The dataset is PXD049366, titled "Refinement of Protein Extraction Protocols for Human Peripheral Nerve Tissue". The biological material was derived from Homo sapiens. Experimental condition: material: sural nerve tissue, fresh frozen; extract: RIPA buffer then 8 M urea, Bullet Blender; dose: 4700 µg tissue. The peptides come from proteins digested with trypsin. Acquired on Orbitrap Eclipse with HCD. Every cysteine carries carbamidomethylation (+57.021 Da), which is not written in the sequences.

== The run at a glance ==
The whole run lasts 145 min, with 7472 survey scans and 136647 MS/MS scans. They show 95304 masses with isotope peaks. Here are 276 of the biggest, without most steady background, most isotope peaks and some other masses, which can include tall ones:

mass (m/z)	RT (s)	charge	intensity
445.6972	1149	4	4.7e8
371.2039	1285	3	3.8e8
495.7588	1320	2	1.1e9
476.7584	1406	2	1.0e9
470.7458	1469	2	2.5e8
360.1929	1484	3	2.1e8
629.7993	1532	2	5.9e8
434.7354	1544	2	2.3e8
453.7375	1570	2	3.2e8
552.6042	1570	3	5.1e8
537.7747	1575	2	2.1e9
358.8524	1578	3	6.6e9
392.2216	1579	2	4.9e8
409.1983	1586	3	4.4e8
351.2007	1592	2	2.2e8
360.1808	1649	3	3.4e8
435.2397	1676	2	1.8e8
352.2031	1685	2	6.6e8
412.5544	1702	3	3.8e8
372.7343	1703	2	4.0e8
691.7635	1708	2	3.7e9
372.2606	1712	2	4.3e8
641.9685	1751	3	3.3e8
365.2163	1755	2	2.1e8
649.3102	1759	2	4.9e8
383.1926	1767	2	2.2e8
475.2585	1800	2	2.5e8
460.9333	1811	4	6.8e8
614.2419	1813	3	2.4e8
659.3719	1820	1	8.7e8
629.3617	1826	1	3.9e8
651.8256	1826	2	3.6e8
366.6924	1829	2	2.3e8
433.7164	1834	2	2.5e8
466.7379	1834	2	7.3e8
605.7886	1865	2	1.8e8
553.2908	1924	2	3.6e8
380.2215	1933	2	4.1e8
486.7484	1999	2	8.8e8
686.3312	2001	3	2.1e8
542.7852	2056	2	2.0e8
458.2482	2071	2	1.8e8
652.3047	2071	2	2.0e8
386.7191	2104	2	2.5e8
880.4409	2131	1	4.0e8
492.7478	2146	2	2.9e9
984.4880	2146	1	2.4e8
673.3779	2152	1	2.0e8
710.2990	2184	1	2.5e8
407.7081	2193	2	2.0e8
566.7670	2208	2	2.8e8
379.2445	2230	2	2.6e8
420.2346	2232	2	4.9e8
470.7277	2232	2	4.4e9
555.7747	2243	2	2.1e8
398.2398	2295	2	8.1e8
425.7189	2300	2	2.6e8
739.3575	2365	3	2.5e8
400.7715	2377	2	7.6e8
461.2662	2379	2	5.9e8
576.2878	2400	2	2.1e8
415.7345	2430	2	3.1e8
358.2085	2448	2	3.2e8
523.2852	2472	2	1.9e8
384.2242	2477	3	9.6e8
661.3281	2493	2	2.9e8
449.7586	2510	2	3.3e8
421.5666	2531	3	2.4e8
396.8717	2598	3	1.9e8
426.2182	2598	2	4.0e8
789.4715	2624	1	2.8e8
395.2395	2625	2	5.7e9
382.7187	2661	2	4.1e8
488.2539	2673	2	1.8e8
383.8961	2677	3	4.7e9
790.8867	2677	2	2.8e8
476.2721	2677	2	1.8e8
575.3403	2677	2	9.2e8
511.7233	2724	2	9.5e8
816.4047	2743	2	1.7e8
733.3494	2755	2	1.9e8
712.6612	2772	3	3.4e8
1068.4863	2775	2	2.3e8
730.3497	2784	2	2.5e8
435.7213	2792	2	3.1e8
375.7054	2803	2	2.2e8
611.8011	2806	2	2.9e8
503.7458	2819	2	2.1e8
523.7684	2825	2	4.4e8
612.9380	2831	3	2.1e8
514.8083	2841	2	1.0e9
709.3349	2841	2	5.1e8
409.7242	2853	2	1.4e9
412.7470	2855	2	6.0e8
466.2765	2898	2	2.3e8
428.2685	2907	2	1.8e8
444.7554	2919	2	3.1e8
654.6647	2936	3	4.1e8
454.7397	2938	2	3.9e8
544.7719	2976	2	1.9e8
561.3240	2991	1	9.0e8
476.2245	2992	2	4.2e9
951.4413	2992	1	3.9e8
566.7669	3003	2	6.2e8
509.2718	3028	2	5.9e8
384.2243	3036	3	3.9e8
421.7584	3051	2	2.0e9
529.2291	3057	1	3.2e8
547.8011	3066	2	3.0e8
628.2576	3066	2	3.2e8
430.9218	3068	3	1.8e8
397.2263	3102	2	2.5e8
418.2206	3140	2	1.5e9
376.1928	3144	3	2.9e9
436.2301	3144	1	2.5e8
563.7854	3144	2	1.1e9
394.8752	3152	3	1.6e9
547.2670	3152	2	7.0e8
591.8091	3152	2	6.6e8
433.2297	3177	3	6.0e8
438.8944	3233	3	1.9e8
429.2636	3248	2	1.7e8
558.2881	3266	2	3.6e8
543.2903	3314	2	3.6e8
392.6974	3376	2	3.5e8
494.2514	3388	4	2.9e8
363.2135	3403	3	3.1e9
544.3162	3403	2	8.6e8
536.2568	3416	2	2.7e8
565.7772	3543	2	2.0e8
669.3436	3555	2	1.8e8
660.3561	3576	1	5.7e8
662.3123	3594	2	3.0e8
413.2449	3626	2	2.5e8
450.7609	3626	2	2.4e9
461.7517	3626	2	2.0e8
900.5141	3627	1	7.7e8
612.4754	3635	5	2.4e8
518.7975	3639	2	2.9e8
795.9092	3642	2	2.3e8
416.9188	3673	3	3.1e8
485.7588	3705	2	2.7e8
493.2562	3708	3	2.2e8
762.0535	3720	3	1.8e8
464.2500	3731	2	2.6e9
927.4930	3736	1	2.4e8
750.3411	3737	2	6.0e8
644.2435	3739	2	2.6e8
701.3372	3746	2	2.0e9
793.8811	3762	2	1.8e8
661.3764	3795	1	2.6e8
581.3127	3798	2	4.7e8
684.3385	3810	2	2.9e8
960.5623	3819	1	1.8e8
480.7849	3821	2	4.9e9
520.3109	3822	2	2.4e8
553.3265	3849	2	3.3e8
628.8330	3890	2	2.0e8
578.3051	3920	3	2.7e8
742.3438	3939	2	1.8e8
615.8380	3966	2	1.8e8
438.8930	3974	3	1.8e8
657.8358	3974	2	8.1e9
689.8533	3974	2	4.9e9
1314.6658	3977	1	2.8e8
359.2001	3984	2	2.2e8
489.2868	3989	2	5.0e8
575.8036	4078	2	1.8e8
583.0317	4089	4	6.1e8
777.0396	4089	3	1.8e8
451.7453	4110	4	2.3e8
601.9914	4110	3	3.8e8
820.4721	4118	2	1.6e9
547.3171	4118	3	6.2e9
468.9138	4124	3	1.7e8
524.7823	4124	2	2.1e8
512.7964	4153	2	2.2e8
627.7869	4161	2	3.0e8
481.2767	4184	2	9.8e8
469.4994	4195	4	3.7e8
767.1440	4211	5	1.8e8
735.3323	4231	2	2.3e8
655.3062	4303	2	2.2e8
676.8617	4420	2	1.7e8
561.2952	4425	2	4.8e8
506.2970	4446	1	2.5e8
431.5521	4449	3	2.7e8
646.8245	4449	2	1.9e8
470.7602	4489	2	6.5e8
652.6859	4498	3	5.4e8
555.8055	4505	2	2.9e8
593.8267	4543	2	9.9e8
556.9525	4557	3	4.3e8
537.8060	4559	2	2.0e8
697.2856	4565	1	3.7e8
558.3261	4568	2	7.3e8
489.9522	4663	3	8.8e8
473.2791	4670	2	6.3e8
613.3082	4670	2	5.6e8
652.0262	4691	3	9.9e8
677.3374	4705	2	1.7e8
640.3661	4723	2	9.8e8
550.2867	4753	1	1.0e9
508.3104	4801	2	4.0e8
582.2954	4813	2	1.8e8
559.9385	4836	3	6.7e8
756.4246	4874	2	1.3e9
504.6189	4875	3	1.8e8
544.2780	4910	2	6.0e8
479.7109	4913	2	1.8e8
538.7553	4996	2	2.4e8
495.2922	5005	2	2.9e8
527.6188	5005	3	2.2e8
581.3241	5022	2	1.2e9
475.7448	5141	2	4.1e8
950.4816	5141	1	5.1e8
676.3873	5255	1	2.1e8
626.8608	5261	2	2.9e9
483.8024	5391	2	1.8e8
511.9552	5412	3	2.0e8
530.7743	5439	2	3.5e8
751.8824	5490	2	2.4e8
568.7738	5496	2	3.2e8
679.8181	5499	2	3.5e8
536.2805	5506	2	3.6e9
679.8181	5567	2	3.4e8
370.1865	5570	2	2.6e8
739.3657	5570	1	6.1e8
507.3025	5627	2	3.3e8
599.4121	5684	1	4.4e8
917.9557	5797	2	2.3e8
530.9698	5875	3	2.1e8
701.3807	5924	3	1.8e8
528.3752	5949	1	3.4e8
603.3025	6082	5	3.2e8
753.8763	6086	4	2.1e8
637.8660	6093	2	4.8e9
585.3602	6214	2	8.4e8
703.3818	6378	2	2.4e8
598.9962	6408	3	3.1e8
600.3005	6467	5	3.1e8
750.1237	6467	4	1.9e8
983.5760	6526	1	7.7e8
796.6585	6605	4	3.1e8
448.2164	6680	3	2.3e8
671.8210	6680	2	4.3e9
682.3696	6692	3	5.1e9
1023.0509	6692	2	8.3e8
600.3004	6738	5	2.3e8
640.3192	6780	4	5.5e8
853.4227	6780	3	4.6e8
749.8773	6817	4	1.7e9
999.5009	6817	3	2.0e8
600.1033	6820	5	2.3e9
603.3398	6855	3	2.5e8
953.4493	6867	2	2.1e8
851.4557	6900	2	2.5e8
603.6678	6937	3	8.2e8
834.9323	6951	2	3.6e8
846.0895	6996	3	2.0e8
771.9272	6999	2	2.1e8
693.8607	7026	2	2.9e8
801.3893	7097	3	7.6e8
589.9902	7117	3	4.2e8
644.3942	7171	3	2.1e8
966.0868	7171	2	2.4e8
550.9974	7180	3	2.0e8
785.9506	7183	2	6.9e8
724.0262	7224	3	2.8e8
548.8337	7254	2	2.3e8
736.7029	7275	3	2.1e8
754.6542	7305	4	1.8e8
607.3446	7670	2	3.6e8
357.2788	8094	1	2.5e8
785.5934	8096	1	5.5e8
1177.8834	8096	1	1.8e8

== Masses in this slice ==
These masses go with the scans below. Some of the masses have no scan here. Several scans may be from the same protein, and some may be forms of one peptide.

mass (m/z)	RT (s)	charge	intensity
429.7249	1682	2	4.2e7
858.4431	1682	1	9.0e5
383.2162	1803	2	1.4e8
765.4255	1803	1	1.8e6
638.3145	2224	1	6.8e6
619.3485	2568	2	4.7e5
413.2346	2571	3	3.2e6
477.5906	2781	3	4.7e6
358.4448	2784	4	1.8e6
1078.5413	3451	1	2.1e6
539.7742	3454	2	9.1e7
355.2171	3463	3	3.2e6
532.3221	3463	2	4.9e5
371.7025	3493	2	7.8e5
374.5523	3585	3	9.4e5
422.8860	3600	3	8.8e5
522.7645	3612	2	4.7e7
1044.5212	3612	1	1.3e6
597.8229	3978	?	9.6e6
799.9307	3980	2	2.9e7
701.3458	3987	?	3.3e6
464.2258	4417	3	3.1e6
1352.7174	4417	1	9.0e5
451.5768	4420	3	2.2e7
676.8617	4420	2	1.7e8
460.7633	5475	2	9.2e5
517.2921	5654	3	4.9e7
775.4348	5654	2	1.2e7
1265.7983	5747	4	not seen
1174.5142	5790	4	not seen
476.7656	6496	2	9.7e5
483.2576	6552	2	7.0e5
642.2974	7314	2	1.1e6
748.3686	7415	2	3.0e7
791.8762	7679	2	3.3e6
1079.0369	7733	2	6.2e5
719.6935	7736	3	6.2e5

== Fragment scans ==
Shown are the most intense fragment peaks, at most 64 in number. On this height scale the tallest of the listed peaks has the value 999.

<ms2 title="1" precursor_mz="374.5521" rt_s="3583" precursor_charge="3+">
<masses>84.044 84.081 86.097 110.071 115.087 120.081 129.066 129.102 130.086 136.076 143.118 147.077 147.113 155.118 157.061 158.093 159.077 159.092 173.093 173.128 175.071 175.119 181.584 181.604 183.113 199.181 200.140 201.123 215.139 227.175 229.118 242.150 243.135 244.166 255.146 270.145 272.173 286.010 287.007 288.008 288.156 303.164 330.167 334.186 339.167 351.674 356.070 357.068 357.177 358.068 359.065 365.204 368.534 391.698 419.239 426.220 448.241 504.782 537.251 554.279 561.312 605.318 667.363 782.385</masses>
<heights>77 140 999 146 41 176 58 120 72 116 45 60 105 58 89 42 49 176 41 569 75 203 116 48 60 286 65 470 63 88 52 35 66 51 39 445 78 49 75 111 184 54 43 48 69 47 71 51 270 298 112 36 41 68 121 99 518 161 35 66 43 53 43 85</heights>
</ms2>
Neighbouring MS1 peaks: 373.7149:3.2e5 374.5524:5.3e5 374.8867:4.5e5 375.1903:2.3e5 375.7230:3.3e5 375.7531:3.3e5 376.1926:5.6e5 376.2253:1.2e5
Interpreted peaks: 86.097 (immonium L/I); 448.241 (y7 2+); 199.181 (a2); 357.177 (internal DLQ); 175.119 (y1); 504.782 (y8 2+); 110.071 (immonium H); 426.220 (y3); 227.175 (b2); 782.385 (y6); 84.044 (immonium Q-NH3); 391.698 (y6 2+); 554.279 (y4); 334.186 (y5 2+); 667.363 (y5); 158.093 (y1-NH3); 537.251 (y4-NH3)
Possible identities:
1. LLLDLQHNR, almost certain, 99%

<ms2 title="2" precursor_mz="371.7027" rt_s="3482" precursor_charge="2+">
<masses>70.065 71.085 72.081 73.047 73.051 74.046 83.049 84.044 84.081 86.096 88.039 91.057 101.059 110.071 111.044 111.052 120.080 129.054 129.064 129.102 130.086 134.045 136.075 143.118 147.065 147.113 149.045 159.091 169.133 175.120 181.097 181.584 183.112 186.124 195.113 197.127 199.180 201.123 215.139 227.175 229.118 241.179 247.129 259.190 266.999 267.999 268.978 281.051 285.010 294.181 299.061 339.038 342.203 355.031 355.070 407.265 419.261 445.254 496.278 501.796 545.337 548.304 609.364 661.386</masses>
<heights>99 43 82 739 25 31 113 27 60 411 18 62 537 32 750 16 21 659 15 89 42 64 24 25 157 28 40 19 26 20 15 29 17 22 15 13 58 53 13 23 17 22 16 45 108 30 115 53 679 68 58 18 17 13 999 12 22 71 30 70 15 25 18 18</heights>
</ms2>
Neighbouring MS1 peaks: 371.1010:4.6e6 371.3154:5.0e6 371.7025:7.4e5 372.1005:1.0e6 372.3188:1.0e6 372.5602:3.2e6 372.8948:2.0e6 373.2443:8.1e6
Interpreted peaks: no assignments
Possible identities: no confident match

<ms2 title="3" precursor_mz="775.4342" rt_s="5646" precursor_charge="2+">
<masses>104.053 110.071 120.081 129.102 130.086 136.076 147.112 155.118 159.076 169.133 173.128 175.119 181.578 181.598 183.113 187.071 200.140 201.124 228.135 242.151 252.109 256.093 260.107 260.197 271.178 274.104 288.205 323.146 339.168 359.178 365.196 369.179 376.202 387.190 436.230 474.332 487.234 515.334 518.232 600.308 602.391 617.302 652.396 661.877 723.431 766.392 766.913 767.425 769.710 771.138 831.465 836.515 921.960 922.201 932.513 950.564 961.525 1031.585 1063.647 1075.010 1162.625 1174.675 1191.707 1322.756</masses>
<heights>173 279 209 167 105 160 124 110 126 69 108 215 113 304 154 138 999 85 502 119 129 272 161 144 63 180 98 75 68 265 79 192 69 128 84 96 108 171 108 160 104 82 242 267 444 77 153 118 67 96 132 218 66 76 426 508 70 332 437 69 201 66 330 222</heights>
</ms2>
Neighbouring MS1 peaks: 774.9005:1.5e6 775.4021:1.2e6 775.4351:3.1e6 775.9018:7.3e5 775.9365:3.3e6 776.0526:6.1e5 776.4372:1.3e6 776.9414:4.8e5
Interpreted peaks: 200.140 (a2); 950.564 (y8); 228.135 (b2); 723.431 (y6); 1063.647 (y9); 1191.707 (y10); 110.071 (immonium H); 661.877 (y11 2+); 359.178 (b3); 652.396 (y5); 1322.756 (y11); 836.515 (y7); 175.119 (y1); 104.053 (immonium M); 515.334 (y4); 260.107 (internal MQ); 252.109 (internal HN); 242.151 (internal QL); 487.234 (b4); 288.205 (y2); 436.230 (internal NLAH); 365.196 (internal HNI); 323.146 (internal AHN); 1174.675 (y10-NH3); 271.178 (y2-NH3)
Possible identities:
1. NLMQLNLAHNILR, almost certain, 99%
Looks chimeric with: DASLMVTNDGATILK, charge 2, m/z 774.90; its peaks: 147.112 (y1); 187.071 (b2); 260.197 (y2); 274.104 (b3); 387.190 (b4); 474.332 (y4); 518.232 (b5); 602.391 (y6); 617.302 (b6); 831.465 (y8); 932.513 (y9); 1031.585 (y10); 1162.625 (y11)

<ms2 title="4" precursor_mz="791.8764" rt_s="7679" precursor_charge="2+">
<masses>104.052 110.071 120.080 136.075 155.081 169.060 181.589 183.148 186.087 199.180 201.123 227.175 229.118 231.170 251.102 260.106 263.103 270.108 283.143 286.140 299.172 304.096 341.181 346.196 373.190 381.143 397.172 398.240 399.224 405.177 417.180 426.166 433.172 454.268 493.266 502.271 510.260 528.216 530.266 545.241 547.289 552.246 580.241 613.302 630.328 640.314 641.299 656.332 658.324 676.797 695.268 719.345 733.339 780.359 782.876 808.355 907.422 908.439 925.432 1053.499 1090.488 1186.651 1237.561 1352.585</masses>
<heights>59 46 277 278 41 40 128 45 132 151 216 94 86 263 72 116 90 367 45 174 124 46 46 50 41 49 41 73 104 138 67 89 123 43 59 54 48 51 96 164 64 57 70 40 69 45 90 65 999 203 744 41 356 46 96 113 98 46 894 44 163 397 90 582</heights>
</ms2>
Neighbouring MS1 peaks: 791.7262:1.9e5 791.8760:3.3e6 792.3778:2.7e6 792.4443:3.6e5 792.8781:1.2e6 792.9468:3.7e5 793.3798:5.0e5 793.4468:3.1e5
Interpreted peaks: 658.324 (b6); 925.432 (y8); 695.268 (internal PGDYFD); 1352.585 (b12); 270.108 (internal PGD); 136.075 (immonium Y); 120.080 (immonium F); 231.170 (y2); 201.123 (internal DL-CO); 286.140 (internal LGD); 1090.488 (b10); 199.180 (a2); 433.172 (internal PGDY); 260.106 (internal MQ); 399.224 (b4); 907.422 (y8-H2O); 782.876 (parent-H2O 2+); 530.266 (b5); 227.175 (b2); 263.103 (internal FD); 1237.561 (b11); 641.299 (b6-NH3); 426.166 (internal DYF); 229.118 (internal DL); 580.241 (internal PGDYF); 630.328 (a6); 417.180 (internal LGDM); 656.332 (y5); 493.266 (y4); 104.052 (immonium M); 502.271 (a5); 346.196 (y3); 304.096 (internal GDM); 640.314 (b6-H2O); 1053.499 (y9); 155.081 (internal PG)
Possible identities:
1. ILGDMQPGDYFDLV, almost certain, 99%

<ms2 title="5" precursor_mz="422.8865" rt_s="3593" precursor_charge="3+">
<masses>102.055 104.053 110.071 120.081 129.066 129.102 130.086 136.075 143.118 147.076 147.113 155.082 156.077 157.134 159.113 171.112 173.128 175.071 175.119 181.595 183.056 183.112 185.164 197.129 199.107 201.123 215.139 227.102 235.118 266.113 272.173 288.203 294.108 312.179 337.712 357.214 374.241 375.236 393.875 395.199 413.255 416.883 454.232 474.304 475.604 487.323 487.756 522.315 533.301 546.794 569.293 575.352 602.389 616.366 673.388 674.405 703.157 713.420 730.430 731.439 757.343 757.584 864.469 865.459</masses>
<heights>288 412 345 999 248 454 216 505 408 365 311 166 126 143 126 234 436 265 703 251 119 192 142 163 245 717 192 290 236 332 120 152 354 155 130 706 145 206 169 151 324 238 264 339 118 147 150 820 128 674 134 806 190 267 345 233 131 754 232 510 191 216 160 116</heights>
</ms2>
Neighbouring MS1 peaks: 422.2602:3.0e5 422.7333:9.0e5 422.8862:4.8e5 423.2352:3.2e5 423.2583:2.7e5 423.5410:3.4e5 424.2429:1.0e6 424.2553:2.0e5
Interpreted peaks: 522.315 (y4); 175.119 (y1); 546.794 (y9 2+); 147.076 (a2); 110.071 (immonium H); 102.055 (immonium E); 175.071 (b2); 416.883 (parent-H2O 3+); 393.875 (y10 3+); 864.469 (y7); 288.203 (y2)
Possible identities:
1. SSDLENVPHLR, almost certain, 98%

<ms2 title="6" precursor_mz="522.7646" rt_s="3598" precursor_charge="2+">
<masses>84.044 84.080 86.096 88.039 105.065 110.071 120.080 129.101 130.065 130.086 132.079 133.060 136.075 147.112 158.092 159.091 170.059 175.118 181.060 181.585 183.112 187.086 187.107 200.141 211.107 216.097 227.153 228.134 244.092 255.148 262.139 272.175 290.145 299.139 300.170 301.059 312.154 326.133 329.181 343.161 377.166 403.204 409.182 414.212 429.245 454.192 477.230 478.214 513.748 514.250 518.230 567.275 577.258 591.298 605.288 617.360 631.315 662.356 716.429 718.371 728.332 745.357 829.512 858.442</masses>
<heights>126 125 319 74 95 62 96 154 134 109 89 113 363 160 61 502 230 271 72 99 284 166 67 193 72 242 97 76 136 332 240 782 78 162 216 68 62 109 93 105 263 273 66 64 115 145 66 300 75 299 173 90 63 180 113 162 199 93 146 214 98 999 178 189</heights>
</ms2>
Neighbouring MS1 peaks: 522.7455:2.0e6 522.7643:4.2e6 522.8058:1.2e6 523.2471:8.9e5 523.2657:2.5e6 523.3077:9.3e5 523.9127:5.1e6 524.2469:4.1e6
Interpreted peaks: 745.357 (y6); 272.175 (a2); 159.091 (immonium W); 86.096 (immonium L/I); 514.250 (parent-NH3 2+); 403.204 (y3); 175.118 (y1); 300.170 (b2); 631.315 (y5); 858.442 (y7); 518.230 (y4); 343.161 (internal NLD); 728.332 (y6-NH3); 88.039 (immonium D); 414.212 (b3); 158.092 (y1-NH3)
Possible identities:
1. WINLDNNR, almost certain, 99%

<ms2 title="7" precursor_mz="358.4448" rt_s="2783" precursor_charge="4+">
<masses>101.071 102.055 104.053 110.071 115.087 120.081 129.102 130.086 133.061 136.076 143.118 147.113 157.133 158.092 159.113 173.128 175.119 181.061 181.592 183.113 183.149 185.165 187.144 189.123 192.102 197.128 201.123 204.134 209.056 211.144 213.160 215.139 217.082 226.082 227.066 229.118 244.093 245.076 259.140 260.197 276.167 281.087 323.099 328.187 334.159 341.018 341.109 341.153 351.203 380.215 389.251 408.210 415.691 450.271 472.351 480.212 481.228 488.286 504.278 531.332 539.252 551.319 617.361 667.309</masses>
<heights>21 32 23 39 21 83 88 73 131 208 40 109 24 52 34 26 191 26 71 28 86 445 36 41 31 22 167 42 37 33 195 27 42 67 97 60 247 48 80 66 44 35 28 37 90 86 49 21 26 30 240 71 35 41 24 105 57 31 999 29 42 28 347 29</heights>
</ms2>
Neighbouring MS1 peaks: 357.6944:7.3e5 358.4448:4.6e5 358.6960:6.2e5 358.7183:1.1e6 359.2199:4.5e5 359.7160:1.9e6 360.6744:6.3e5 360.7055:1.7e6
Interpreted peaks: 136.076 (immonium Y); 147.113 (y1); 480.212 (b7 2+); 334.159 (b5 2+); 129.102 (y1-H2O); 130.086 (y1-NH3); 408.210 (b3); 260.197 (y2); 539.252 (b4); 110.071 (immonium H); 415.691 (b6 2+); 102.055 (immonium E); 380.215 (a3); 667.309 (b5); 472.351 (y4); 104.053 (immonium M); 101.071 (immonium Q)
Possible identities:
1. RNHMQYEIVIK, almost certain, 99%

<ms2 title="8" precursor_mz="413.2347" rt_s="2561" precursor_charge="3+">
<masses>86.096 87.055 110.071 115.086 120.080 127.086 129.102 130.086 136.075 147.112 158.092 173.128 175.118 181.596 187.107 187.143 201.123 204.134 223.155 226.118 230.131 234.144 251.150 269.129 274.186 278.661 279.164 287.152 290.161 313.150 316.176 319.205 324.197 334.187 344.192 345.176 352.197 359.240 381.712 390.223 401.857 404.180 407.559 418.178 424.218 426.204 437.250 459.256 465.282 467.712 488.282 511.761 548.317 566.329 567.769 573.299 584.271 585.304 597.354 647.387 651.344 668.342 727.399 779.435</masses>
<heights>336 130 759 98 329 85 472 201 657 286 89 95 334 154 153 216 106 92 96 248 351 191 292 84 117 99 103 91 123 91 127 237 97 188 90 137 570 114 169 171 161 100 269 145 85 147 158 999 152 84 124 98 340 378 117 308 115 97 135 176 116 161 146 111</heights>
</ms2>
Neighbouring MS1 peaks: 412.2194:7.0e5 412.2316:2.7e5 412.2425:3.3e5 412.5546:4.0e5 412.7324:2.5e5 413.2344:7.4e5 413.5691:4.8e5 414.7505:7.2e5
Interpreted peaks: 459.256 (y4); 110.071 (immonium H); 352.197 (b3); 129.102 (y1-H2O); 566.329 (b5); 230.131 (y4 2+); 548.317 (b5-H2O); 86.096 (immonium L/I); 573.299 (y5); 251.150 (internal IH); 147.112 (y1); 407.559 (parent-NH3 3+); 226.118 (internal PQ); 187.143 (a2); 130.086 (y1-NH3); 234.144 (y2); 334.187 (b3-H2O); 647.387 (b6-H2O); 390.223 (b7 2+); 381.712 (b7-NH3 2+); 465.282 (b4); 345.176 (y3-NH3); 87.055 (immonium N); 779.435 (b7); 201.123 (internal TV); 223.155 (internal IH-CO); 173.128 (internal TV-CO); 287.152 (y5 2+); 313.150 (internal PQS); 344.192 (y3-H2O)
Possible identities:
1. TIHLTVNPQSK, almost certain, 99%

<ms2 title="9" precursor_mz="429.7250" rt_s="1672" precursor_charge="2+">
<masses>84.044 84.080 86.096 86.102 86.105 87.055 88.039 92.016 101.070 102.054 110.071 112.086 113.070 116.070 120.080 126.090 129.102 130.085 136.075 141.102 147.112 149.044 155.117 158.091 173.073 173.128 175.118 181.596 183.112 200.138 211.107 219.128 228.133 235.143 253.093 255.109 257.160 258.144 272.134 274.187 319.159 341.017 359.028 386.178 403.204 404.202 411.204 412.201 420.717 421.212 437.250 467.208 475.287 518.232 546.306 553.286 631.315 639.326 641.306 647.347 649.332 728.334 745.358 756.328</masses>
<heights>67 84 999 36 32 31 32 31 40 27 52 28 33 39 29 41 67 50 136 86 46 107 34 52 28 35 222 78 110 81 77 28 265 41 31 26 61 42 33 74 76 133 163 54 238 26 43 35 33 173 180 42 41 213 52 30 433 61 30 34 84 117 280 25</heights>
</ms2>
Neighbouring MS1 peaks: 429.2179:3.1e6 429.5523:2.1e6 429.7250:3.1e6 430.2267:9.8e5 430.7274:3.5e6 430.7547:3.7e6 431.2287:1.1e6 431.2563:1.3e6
Compared with scan 6, the neutral mass is about 186.08 Da lighter. The peaks in common include scan 6's y1, y3, y4, y5 and y6. Shifted by that mass: scan 6's b3 to 228.133 (b2 here).
Interpreted peaks: 86.096 (immonium L/I); 631.315 (y5); 745.358 (y6); 228.133 (b2); 403.204 (y3); 175.118 (y1); 518.232 (y4); 421.212 (parent-NH3 2+); 728.334 (y6-NH3); 200.138 (a2); 211.107 (b2-NH3); 386.178 (y3-NH3); 158.091 (y1-NH3); 272.134 (y2-NH3); 420.717 (parent-H2O 2+); 88.039 (immonium D); 87.055 (immonium N); 112.086 (immonium R-NH3)
Possible identities:
1. INLDNNR, almost certain, 99%

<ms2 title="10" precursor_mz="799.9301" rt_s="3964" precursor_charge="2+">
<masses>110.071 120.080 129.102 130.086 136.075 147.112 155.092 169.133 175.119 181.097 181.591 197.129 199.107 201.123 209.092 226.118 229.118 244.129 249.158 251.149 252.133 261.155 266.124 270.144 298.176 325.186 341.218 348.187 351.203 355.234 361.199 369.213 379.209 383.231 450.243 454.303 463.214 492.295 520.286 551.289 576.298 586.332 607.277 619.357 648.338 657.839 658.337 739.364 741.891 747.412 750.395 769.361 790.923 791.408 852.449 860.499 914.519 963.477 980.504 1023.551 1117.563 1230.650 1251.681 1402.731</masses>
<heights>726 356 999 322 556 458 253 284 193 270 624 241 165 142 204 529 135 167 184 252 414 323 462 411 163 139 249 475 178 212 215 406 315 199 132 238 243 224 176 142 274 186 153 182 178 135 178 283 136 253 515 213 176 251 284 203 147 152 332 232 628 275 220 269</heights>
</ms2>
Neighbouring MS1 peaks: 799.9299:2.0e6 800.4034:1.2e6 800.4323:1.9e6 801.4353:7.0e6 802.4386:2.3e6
Interpreted peaks: 129.102 (y1-H2O); 110.071 (immonium H); 1117.563 (y9); 136.075 (immonium Y); 750.395 (y13 2+); 348.187 (y3); 266.124 (internal HQ); 147.112 (y1); 252.133 (internal PTA-H2O); 270.144 (internal PTA); 369.213 (b4); 980.504 (y8); 261.155 (y2); 130.086 (y1-NH3); 379.209 (internal IHQ); 169.133 (a2); 852.449 (y7); 739.364 (y6); 1230.650 (y10); 576.298 (y5); 181.097 (internal PT-H2O); 1402.731 (y12); 747.412 (b7); 251.149 (internal IH); 791.408 (parent-NH3 2+); 341.218 (a4); 463.214 (y4); 197.129 (b2); 1023.551 (b9); 492.295 (internal IHQL); 1251.681 (b11); 860.499 (b8); 383.231 (internal PTAI); 619.357 (b6); 351.203 (b4-H2O); 790.923 (parent-H2O 2+); 520.286 (internal PTAIH); 244.129 (y2-NH3); 199.107 (internal PT); 298.176 (b3); 963.477 (y8-NH3); 201.123 (internal LD-CO); 741.891 (y13-NH3 2+); 229.118 (internal LD); 450.243 (internal AIHQ)
Possible identities:
1. VPTAIHQLYLDSNK, almost certain, 99%

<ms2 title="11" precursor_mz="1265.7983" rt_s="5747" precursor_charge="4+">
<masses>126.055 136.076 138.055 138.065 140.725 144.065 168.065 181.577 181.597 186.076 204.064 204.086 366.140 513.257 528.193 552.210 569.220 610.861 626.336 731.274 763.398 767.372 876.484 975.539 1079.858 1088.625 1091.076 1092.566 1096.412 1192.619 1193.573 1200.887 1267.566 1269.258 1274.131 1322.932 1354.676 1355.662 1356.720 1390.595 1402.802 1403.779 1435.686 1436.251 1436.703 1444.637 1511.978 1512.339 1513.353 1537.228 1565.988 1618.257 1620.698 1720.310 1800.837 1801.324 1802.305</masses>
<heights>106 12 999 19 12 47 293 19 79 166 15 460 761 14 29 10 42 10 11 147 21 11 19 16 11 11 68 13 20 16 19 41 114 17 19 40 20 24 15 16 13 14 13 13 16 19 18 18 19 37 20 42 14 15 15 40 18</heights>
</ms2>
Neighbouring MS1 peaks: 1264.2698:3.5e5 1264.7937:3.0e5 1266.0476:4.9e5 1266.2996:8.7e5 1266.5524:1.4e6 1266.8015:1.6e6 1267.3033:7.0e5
Interpreted peaks: 138.055 (ox HexNAc fragment); 366.140 (ox HexHexNAc); 204.086 (ox HexNAc); 168.065 (ox HexNAc-2H2O); 186.076 (ox HexNAc-H2O); 1091.076 (Y1 2+); 144.065 (ox HexNAc fragment); 528.193 (ox Hex2HexNAc); 763.398 (y6); 1354.676 (Y4 2+); 876.484 (y7); 975.539 (y8); 1192.619 (Y2 2+); 513.257 (y4); 1402.802 (y12); 1435.686 (Y5 2+); 1088.625 (y9); 626.336 (y5)
Possible identities:
1. NSFNISNLLVLHLSHNR, glycosylated (about 3082 Da of glycan, composition uncertain), highly likely, 90%

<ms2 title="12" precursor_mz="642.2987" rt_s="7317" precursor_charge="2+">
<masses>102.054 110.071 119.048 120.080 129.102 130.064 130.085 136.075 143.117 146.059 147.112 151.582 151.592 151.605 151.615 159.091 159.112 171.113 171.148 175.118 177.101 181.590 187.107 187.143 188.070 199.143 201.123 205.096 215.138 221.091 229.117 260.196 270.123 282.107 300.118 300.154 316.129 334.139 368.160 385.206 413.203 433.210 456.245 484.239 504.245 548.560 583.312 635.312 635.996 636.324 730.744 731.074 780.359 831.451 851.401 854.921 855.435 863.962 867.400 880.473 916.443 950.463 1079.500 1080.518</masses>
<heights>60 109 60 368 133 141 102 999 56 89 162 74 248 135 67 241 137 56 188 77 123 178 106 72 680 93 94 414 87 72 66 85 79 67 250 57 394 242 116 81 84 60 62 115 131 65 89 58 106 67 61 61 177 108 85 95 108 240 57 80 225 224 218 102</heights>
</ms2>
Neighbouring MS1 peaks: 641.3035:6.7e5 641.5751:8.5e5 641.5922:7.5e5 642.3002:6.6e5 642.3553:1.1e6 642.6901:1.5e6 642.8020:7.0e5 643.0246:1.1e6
Interpreted peaks: 136.075 (immonium Y); 205.096 (b2); 316.129 (y2-H2O); 120.080 (immonium F); 300.118 (internal PSD); 334.139 (y2); 159.091 (immonium W); 916.443 (y8); 950.463 (b9); 1079.500 (b10); 780.359 (b7); 504.245 (y4); 177.101 (a2); 368.160 (b3); 484.239 (internal PSDIA); 201.123 (internal DI-CO); 583.312 (internal PSDIAV); 851.401 (b8); 413.203 (internal PSDI); 282.107 (internal PSD-H2O); 229.117 (internal DI); 102.054 (immonium E); 433.210 (y3); 300.154 (internal DIA); 143.117 (internal AV-CO); 171.113 (internal AV)
Possible identities:
1. GFYPSDIAVEW, almost certain, 99%

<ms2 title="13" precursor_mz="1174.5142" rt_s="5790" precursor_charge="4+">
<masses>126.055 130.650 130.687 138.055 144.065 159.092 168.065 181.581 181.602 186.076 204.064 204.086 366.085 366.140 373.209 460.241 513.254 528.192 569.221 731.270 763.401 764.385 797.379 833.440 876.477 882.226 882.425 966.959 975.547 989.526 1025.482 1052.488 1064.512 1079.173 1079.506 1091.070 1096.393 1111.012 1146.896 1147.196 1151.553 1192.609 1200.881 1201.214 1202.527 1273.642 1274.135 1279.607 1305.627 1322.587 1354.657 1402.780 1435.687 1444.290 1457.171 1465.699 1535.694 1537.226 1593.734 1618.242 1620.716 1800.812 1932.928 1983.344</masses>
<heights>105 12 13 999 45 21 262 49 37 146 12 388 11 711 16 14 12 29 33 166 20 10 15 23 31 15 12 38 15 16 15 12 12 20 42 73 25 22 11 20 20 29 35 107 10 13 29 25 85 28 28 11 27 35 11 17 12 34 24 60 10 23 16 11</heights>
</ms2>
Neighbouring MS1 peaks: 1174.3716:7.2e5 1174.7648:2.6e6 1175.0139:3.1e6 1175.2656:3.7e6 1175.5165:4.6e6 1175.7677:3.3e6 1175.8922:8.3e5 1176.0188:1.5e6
Interpreted peaks: 138.055 (ox HexNAc fragment); 366.140 (ox HexHexNAc); 204.086 (ox HexNAc); 168.065 (ox HexNAc-2H2O); 186.076 (ox HexNAc-H2O); 1091.070 (Y1 2+); 144.065 (ox HexNAc fragment); 876.477 (y7); 1274.135 (Y3 2+ isotope); 528.192 (ox Hex2HexNAc); 1192.609 (Y2 2+); 1354.657 (Y4 2+); 1435.687 (Y5 2+); 763.401 (y6); 989.526 (Y0 2+); 975.547 (y8); 1273.642 (Y3 2+); 513.254 (y4); 1402.780 (y12)
Possible identities:
1. NSFNISNLLVLHLSHNR with an N-glycan of about 2717 Da, composition not settled, highly likely, 90%

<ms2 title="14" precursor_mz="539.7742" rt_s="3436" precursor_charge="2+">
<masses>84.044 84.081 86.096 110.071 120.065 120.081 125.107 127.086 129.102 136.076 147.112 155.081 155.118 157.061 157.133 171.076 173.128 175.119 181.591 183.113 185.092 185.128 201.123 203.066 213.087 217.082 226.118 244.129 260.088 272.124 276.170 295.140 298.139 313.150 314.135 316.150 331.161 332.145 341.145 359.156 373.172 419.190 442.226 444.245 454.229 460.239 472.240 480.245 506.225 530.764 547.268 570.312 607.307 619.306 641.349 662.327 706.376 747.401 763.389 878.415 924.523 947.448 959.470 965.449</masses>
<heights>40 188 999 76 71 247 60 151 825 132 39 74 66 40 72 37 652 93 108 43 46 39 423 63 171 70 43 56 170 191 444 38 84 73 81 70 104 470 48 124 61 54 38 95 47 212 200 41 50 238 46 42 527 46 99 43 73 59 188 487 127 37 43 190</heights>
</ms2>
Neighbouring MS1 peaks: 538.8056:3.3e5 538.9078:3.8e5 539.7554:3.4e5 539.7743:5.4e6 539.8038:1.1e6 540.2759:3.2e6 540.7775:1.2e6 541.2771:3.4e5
Interpreted peaks: 86.096 (immonium L/I); 173.128 (a2); 607.307 (y5); 332.145 (y3); 276.170 (internal FK); 201.123 (b2); 120.081 (immonium F); 530.764 (parent-H2O 2+); 460.239 (y4); 472.240 (b5); 272.124 (internal DGV); 965.449 (y9); 84.081 (immonium K-NH3); 213.087 (internal PD); 260.088 (internal SDG); 359.156 (internal SDGV); 444.245 (a5); 298.139 (b3-H2O); 314.135 (y3-H2O); 706.376 (y6); 120.065 (y1); 316.150 (b3); 217.082 (y2-H2O); 203.066 (internal SD); 373.172 (b4); 747.401 (b7); 419.190 (internal DGVF); 454.229 (b5-H2O); 185.092 (internal PD-CO); 619.306 (b6); 183.113 (b2-H2O); 480.245 (b9 2+); 442.226 (y4-H2O); 947.448 (y9-H2O)
Possible identities:
1. LSDGVFKPDT, almost certain, 99%

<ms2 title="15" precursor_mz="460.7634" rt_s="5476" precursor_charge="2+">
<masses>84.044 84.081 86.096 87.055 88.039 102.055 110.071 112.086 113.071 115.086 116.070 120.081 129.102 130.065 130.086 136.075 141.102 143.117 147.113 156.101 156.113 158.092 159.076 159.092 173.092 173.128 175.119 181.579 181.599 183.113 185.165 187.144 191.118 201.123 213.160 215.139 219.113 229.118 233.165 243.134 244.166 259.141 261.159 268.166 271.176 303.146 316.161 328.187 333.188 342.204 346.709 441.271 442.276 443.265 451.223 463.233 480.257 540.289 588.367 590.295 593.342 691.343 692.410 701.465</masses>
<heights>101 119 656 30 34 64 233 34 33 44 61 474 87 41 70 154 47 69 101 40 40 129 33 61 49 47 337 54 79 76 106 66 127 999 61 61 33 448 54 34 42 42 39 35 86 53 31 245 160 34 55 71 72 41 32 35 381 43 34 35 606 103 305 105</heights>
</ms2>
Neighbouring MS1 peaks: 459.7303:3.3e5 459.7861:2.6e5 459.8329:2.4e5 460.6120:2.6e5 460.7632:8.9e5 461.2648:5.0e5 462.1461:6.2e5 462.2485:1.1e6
Interpreted peaks: 201.123 (a2); 86.096 (immonium L/I); 593.342 (y5); 120.081 (immonium F); 229.118 (b2); 480.257 (y4); 175.119 (y1); 692.410 (y6); 328.187 (b3); 333.188 (y3); 158.092 (y1-NH3); 185.165 (internal LV-CO); 441.271 (b4); 213.160 (internal LV); 346.709 (y6 2+); 233.165 (internal LF-CO); 259.141 (y2-NH3); 261.159 (internal LF); 463.233 (y4-NH3); 88.039 (a1); 112.086 (immonium R-NH3); 159.076 (internal GT); 316.161 (y3-NH3)
Possible identities:
1. DLVLFGTR, almost certain, 98%

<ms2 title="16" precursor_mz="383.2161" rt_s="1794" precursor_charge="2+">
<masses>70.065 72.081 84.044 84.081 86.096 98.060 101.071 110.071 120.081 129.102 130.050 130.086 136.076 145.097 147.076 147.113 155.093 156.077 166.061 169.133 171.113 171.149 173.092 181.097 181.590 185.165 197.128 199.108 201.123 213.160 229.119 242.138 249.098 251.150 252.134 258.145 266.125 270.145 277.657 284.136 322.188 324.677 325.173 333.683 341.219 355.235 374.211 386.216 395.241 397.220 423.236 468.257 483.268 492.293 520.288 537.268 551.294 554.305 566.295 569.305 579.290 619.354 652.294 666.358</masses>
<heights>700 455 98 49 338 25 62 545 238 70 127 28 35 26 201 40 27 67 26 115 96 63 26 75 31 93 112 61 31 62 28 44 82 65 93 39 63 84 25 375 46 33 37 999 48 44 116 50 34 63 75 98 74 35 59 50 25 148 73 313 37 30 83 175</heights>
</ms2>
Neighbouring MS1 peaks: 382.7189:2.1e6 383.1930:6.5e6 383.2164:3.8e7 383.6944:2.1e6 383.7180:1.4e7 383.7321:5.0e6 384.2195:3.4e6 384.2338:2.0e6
Relative to scan 10, the neutral mass is about 833.43 Da lighter. Recurring here: that scan's b2 and b6. Shifted by that mass, divided by the ion's charge: that scan's y8 to 147.076 (y1 here), y9 to 284.136 (y2 here), y10 to 397.220 (y3 here), y12 to 569.305 (y5 here), y13 2+ to 333.683 (y6 2+ here).
Interpreted peaks: 333.683 (y6 2+); 70.065 (immonium P); 110.071 (immonium H); 72.081 (immonium V); 284.136 (y2); 86.096 (immonium L/I); 569.305 (y5); 147.076 (y1); 666.358 (y6); 130.050 (y1-NH3); 374.211 (parent-H2O 2+); 169.133 (a2); 197.128 (b2); 468.257 (y4); 84.044 (immonium Q-NH3); 171.113 (internal PT-CO); 252.134 (internal PTA-H2O); 270.145 (internal PTA); 423.236 (internal TAIH); 181.097 (internal PT-H2O); 251.150 (internal IH); 266.125 (y2-H2O); 397.220 (y3); 101.071 (immonium Q); 199.108 (internal PT); 520.288 (internal PTAIH); 322.188 (internal AIH); 325.173 (y6-NH3 2+); 324.677 (y6-H2O 2+); 619.354 (b6); 145.097 (internal TA-CO); 173.092 (internal TA); 551.294 (y5-H2O)
Possible identities:
1. VPTAIHQ, almost certain, 99%

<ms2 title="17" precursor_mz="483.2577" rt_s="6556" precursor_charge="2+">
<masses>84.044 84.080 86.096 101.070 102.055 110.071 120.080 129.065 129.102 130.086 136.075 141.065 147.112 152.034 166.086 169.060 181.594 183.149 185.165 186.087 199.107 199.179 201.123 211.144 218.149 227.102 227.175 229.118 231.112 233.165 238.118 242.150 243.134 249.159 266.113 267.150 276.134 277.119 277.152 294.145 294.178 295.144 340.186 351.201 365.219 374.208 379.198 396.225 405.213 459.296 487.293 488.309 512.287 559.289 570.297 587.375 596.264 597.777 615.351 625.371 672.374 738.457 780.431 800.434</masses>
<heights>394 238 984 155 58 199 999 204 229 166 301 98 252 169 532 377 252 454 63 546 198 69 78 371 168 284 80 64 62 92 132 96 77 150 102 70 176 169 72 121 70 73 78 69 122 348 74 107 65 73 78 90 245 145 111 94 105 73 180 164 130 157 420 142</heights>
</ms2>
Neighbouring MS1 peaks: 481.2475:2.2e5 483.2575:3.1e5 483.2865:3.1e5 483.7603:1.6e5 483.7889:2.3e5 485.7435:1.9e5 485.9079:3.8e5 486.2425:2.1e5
Interpreted peaks: 120.080 (immonium F); 86.096 (immonium L/I); 186.087 (b2); 166.086 (y1); 183.149 (internal PI-CO); 780.431 (y6); 84.044 (immonium Q-NH3); 169.060 (b2-NH3); 211.144 (internal PI); 374.208 (internal PIY); 136.075 (immonium Y); 615.351 (internal PIYIQ); 276.134 (y2-H2O); 277.119 (y2-NH3); 101.070 (immonium Q); 559.289 (b5); 800.434 (b7); 672.374 (b6); 294.145 (y2); 570.297 (y4); 396.225 (b4); 266.113 (b3-NH3); 242.150 (internal IQ); 487.293 (internal PIYI); 379.198 (b4-NH3); 405.213 (internal YIQ)
Possible identities:
1. GQPIYIQF, highly likely, 95%

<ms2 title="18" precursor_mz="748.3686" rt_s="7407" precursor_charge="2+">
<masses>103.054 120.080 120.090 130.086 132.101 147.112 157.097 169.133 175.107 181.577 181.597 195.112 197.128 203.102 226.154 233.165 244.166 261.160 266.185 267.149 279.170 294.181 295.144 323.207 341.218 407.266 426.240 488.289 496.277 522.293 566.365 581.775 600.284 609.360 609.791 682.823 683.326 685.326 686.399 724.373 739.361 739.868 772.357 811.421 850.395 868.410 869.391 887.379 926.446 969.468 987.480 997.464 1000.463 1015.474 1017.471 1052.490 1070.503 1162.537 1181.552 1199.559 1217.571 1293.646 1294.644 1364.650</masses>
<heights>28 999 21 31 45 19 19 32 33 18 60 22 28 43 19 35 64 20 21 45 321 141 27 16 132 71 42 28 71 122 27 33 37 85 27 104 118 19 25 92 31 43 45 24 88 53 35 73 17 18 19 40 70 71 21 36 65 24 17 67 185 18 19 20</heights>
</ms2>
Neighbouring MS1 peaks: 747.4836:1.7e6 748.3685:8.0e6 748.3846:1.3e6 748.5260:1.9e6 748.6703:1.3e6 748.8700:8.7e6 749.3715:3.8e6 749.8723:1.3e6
Interpreted peaks: 120.080 (immonium F); 279.170 (y2); 1217.571 (b12); 294.181 (internal PPV); 522.293 (internal PPVLD); 609.360 (b6); 887.379 (y8); 496.277 (b5); 407.266 (internal PPVL); 1000.463 (y9); 1199.559 (b12-H2O); 1070.503 (b11); 132.101 (y1); 772.357 (y7); 267.149 (internal FF-CO); 203.102 (b2); 739.868 (parent-NH3 2+); 426.240 (y3); 1052.490 (b11-H2O); 175.107 (a2); 169.133 (internal PV-CO); 739.361 (parent-H2O 2+); 197.128 (internal PV); 295.144 (internal FF); 811.421 (b8); 195.112 (internal PP); 1364.650 (b13); 261.160 (y2-H2O); 1294.644 (y12 isotope); 685.326 (y6); 1293.646 (y12); 926.446 (b9)
Possible identities:
1. TTPPVLDSDGSFFL, almost certain, 99%

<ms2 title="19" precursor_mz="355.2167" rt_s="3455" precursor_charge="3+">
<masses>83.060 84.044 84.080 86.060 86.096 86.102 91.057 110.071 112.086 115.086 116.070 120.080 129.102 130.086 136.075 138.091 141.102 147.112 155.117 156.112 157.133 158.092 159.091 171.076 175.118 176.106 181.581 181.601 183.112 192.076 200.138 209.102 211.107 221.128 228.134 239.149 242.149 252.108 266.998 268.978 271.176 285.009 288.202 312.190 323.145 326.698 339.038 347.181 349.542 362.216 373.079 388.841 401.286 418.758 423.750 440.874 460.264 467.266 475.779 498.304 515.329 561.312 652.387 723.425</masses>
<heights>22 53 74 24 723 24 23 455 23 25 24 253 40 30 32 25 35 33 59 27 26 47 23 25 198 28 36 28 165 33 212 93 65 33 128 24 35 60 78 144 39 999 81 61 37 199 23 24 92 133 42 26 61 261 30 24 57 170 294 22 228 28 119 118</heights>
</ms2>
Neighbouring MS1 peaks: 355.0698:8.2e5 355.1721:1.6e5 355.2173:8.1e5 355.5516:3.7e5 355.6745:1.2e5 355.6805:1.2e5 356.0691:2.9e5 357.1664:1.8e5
Against scan 3, this peptide measures about 486.23 Da lighter. The peaks in common include scan 3's y1, y2, y4, y5 and y6. Moved by the same mass, divided by the ion's charge: that scan's y11 2+ to 418.758 (y7 2+ here).
Interpreted peaks: 86.096 (immonium L/I); 110.071 (immonium H); 475.779 (y8 2+); 418.758 (y7 2+); 515.329 (y4); 200.138 (a2); 326.698 (y5 2+); 175.118 (y1); 467.266 (y8-NH3 2+); 362.216 (y6 2+); 228.134 (b2); 652.387 (y5); 723.425 (y6); 209.102 (internal AH); 349.542 (parent-NH3 3+); 288.202 (y2); 211.107 (b2-NH3); 401.286 (y3); 252.108 (internal HN); 158.092 (y1-NH3); 271.176 (y2-NH3); 323.145 (internal AHN); 112.086 (immonium R-NH3); 498.304 (y4-NH3)
Possible identities:
1. LNLAHNILR, almost certain, 99%

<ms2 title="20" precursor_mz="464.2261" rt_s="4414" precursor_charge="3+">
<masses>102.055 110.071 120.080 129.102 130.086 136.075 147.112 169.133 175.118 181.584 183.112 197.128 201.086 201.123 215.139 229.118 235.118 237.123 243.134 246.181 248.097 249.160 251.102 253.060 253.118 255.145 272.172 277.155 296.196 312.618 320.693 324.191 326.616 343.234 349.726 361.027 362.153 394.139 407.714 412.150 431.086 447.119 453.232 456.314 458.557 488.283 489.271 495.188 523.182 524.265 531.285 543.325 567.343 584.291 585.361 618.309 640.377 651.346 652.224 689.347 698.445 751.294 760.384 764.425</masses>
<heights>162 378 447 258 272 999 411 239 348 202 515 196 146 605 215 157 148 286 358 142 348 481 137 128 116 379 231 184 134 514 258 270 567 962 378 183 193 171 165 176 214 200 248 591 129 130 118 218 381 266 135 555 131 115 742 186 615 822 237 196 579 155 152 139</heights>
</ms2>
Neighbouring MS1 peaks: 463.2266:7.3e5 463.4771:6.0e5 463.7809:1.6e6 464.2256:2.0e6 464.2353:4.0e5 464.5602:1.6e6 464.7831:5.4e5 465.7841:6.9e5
Interpreted peaks: 640.377 (y6); 543.325 (y5); 523.182 (b4); 255.145 (y2-NH3); 175.118 (y1); 320.693 (y6 2+); 652.224 (b5); 272.172 (y2); 495.188 (a4); 102.055 (immonium E); 751.294 (b6)
Possible identities:
1. NQLEEVPSALPR + a calcium ion in place of two protons (+37.947 Da) (site open), highly likely, 90%

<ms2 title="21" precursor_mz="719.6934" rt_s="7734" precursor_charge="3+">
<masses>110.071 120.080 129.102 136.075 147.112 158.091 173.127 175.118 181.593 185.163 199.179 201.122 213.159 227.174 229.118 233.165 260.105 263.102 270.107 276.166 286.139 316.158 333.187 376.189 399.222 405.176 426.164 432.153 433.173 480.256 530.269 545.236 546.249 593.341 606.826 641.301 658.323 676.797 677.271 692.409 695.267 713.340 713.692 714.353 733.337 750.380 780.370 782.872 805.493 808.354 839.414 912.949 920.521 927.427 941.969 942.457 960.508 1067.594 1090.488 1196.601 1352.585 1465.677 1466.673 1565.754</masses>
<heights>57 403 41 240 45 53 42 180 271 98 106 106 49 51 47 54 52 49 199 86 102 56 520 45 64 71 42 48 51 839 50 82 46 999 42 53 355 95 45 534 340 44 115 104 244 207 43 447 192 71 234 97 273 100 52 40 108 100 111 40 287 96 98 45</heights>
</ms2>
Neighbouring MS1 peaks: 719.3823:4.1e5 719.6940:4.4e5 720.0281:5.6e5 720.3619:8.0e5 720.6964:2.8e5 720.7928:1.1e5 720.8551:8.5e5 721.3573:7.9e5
Compared with scan 4, the neutral mass is about 574.32 Da heavier. The peaks in common include scan 4's b2, b4, b5, b6, b10 and b12. Moved by the same mass: scan 4's y2 to 805.493 (y7 here), y3 to 920.521 (y8 here), y4 to 1067.594 (y9 here).
Interpreted peaks: 593.341 (y5); 480.256 (y4); 692.409 (y6); 333.187 (y3); 120.080 (immonium F); 658.323 (b6); 695.267 (internal PGDYFD); 1352.585 (b12); 920.521 (y8); 136.075 (immonium Y); 750.380 (y13 2+); 270.107 (internal PGD); 805.493 (y7); 175.118 (y1); 713.692 (parent-H2O 3+); 1090.488 (b10); 199.179 (a2); 201.122 (internal DL-CO); 286.139 (internal LGD); 1067.594 (y9); 927.427 (b9); 185.163 (internal LV-CO); 1466.673 (b13 isotope); 1465.677 (b13); 276.166 (y2); 399.222 (b4); 316.158 (y3-NH3); 158.091 (y1-NH3); 641.301 (b6-NH3); 260.105 (internal MQ); 227.174 (b2); 433.173 (internal PGDY); 530.269 (b5); 213.159 (internal LV); 263.102 (internal FD); 432.153 (internal GDMQ); 229.118 (internal DL); 376.189 (internal FDL); 426.164 (internal DYF); 606.826 (y10-H2O 2+)
Possible identities:
1. ILGDMQPGDYFDLVLFGTR, almost certain, 99%

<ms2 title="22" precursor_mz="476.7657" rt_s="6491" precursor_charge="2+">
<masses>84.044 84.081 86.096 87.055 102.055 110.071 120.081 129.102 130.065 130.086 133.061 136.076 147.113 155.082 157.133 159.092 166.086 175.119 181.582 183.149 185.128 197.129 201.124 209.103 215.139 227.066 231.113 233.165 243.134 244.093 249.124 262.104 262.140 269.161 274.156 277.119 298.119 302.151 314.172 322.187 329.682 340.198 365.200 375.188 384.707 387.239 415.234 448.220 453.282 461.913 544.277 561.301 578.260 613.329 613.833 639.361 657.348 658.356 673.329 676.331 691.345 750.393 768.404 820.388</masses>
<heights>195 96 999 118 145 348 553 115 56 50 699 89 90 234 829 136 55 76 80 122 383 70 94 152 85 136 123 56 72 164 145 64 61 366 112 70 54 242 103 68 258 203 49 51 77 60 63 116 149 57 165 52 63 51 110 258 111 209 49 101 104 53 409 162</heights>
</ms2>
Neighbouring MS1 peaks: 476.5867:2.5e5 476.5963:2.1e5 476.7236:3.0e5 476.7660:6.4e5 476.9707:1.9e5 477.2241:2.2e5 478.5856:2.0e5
Interpreted peaks: 86.096 (immonium L/I); 157.133 (a2); 768.404 (y6); 185.128 (b2); 269.161 (y2); 110.071 (immonium H); 639.361 (y5); 340.198 (y3); 84.044 (immonium E-H2O); 209.103 (internal AH); 453.282 (y4); 102.055 (immonium E); 159.092 (immonium W); 314.172 (b3); 215.139 (internal LE-CO); 384.707 (y6 2+); 243.134 (internal LE); 322.187 (y3-H2O); 750.393 (y6-H2O); 613.329 (b5)
Possible identities:
1. ALEWLAHI, almost certain, 98%

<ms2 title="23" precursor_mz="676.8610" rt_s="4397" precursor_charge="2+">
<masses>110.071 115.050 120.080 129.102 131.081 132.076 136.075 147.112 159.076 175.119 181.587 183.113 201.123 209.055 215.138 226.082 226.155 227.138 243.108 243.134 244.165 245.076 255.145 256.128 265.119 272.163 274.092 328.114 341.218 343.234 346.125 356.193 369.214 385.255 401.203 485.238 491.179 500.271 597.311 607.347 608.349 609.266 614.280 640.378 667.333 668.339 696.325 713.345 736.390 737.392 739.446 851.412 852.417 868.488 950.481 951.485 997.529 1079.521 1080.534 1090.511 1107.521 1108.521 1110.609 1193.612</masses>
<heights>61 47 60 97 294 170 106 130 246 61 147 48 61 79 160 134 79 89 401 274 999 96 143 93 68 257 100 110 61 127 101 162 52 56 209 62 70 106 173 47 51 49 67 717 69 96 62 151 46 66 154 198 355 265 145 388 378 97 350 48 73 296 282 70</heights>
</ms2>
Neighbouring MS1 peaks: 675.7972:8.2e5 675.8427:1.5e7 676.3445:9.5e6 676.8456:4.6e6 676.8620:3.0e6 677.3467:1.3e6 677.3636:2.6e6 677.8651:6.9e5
Relative to scan 20, this peptide measures about 37.95 Da lighter. Recurring here: scan 20's y1 and y6. Moved by the same mass: that scan's b4 to 485.238, b5 to 614.280, b6 to 713.345.
Interpreted peaks: 640.378 (y6); 243.108 (b2); 997.529 (y9); 1110.609 (y10); 868.488 (y8); 356.193 (b3); 739.446 (y7); 713.345 (b6); 255.145 (y2-NH3); 226.082 (b2-NH3); 256.128 (internal PSA); 614.280 (b5); 696.325 (b6-NH3); 485.238 (b4); 175.119 (y1); 385.255 (y3); 369.214 (internal PSAL)
Possible identities:
1. NQLEEVPSALPR, almost certain, 99%

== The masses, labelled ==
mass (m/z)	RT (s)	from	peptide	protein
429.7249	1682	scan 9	INLDNNR	PRELP
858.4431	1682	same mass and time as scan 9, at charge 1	INLDNNR	PRELP
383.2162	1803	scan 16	VPTAIHQ	PRELP
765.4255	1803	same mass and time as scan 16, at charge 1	VPTAIHQ	PRELP
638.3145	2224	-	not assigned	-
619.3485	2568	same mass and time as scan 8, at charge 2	TIHLTVNPQSK	ITIH1
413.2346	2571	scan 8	TIHLTVNPQSK	ITIH1
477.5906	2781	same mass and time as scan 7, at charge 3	RNHMQYEIVIK	ITIH1
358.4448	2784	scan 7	RNHMQYEIVIK	ITIH1
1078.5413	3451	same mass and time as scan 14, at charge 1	LSDGVFKPDT	PRELP
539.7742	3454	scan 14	LSDGVFKPDT	PRELP
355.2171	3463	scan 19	LNLAHNILR	PRELP
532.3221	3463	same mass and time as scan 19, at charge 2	LNLAHNILR	PRELP
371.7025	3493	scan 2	not assigned	-
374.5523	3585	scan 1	LLLDLQHNR	PRELP
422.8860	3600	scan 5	SSDLENVPHLR	PRELP
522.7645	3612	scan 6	WINLDNNR	PRELP
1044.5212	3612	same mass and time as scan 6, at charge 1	WINLDNNR	PRELP
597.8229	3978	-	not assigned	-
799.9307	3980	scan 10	VPTAIHQLYLDSNK	PRELP
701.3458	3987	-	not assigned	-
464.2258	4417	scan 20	NQLEEVPSALPR with a calcium ion in place of two protons (+37.947 Da); the site is not settled	PRELP
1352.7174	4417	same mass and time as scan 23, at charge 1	NQLEEVPSALPR	PRELP
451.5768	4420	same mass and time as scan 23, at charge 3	NQLEEVPSALPR	PRELP
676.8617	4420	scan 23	NQLEEVPSALPR	PRELP
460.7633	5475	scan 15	DLVLFGTR	ITIH1
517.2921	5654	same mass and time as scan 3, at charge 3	NLMQLNLAHNILR	PRELP
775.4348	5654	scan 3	NLMQLNLAHNILR	PRELP
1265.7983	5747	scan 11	NSFNISNLLVLHLSHNR, glycosylated (about 3082 Da of glycan, composition uncertain)	PRELP
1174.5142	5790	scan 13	NSFNISNLLVLHLSHNR, glycosylated (about 2717 Da of glycan, composition uncertain)	PRELP
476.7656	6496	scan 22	ALEWLAHI	IGHV2-26
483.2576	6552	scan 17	GQPIYIQF	PTBP1
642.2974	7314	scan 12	GFYPSDIAVEW	Immunoglobulin gamma-1 heavy chain (P0DOX5) (or a close relative)
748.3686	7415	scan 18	TTPPVLDSDGSFFL	Immunoglobulin gamma-1 heavy chain (P0DOX5) (or a close relative)
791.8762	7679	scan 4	ILGDMQPGDYFDLV	ITIH1
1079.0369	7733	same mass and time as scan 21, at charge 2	ILGDMQPGDYFDLVLFGTR	ITIH1
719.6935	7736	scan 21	ILGDMQPGDYFDLVLFGTR	ITIH1

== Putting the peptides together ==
- Scans 1, 3, 5, 6, 9, 10, 11, 13, 14, 16, 19, 20 and 23: 11 peptides of Prolargin (PRELP, P51888). These scans cover residues 130-137, 160-171, 198-216, 222-234, 240-253, 286-302 and 343-353 of its 382 residues.
- Scans 4, 7, 8, 15 and 21: 5 peptides of Inter-alpha-trypsin inhibitor heavy chain H1 (ITIH1, P19827). These scans cover residues 147-157, 170-180 and 318-336 of its 911 residues.
- Scans 12 and 18: 2 peptides of Immunoglobulin gamma-1 heavy chain (P0DOX5). These scans cover residues 373-383 and 395-408 of its 449 residues. Each could also come from a close relative.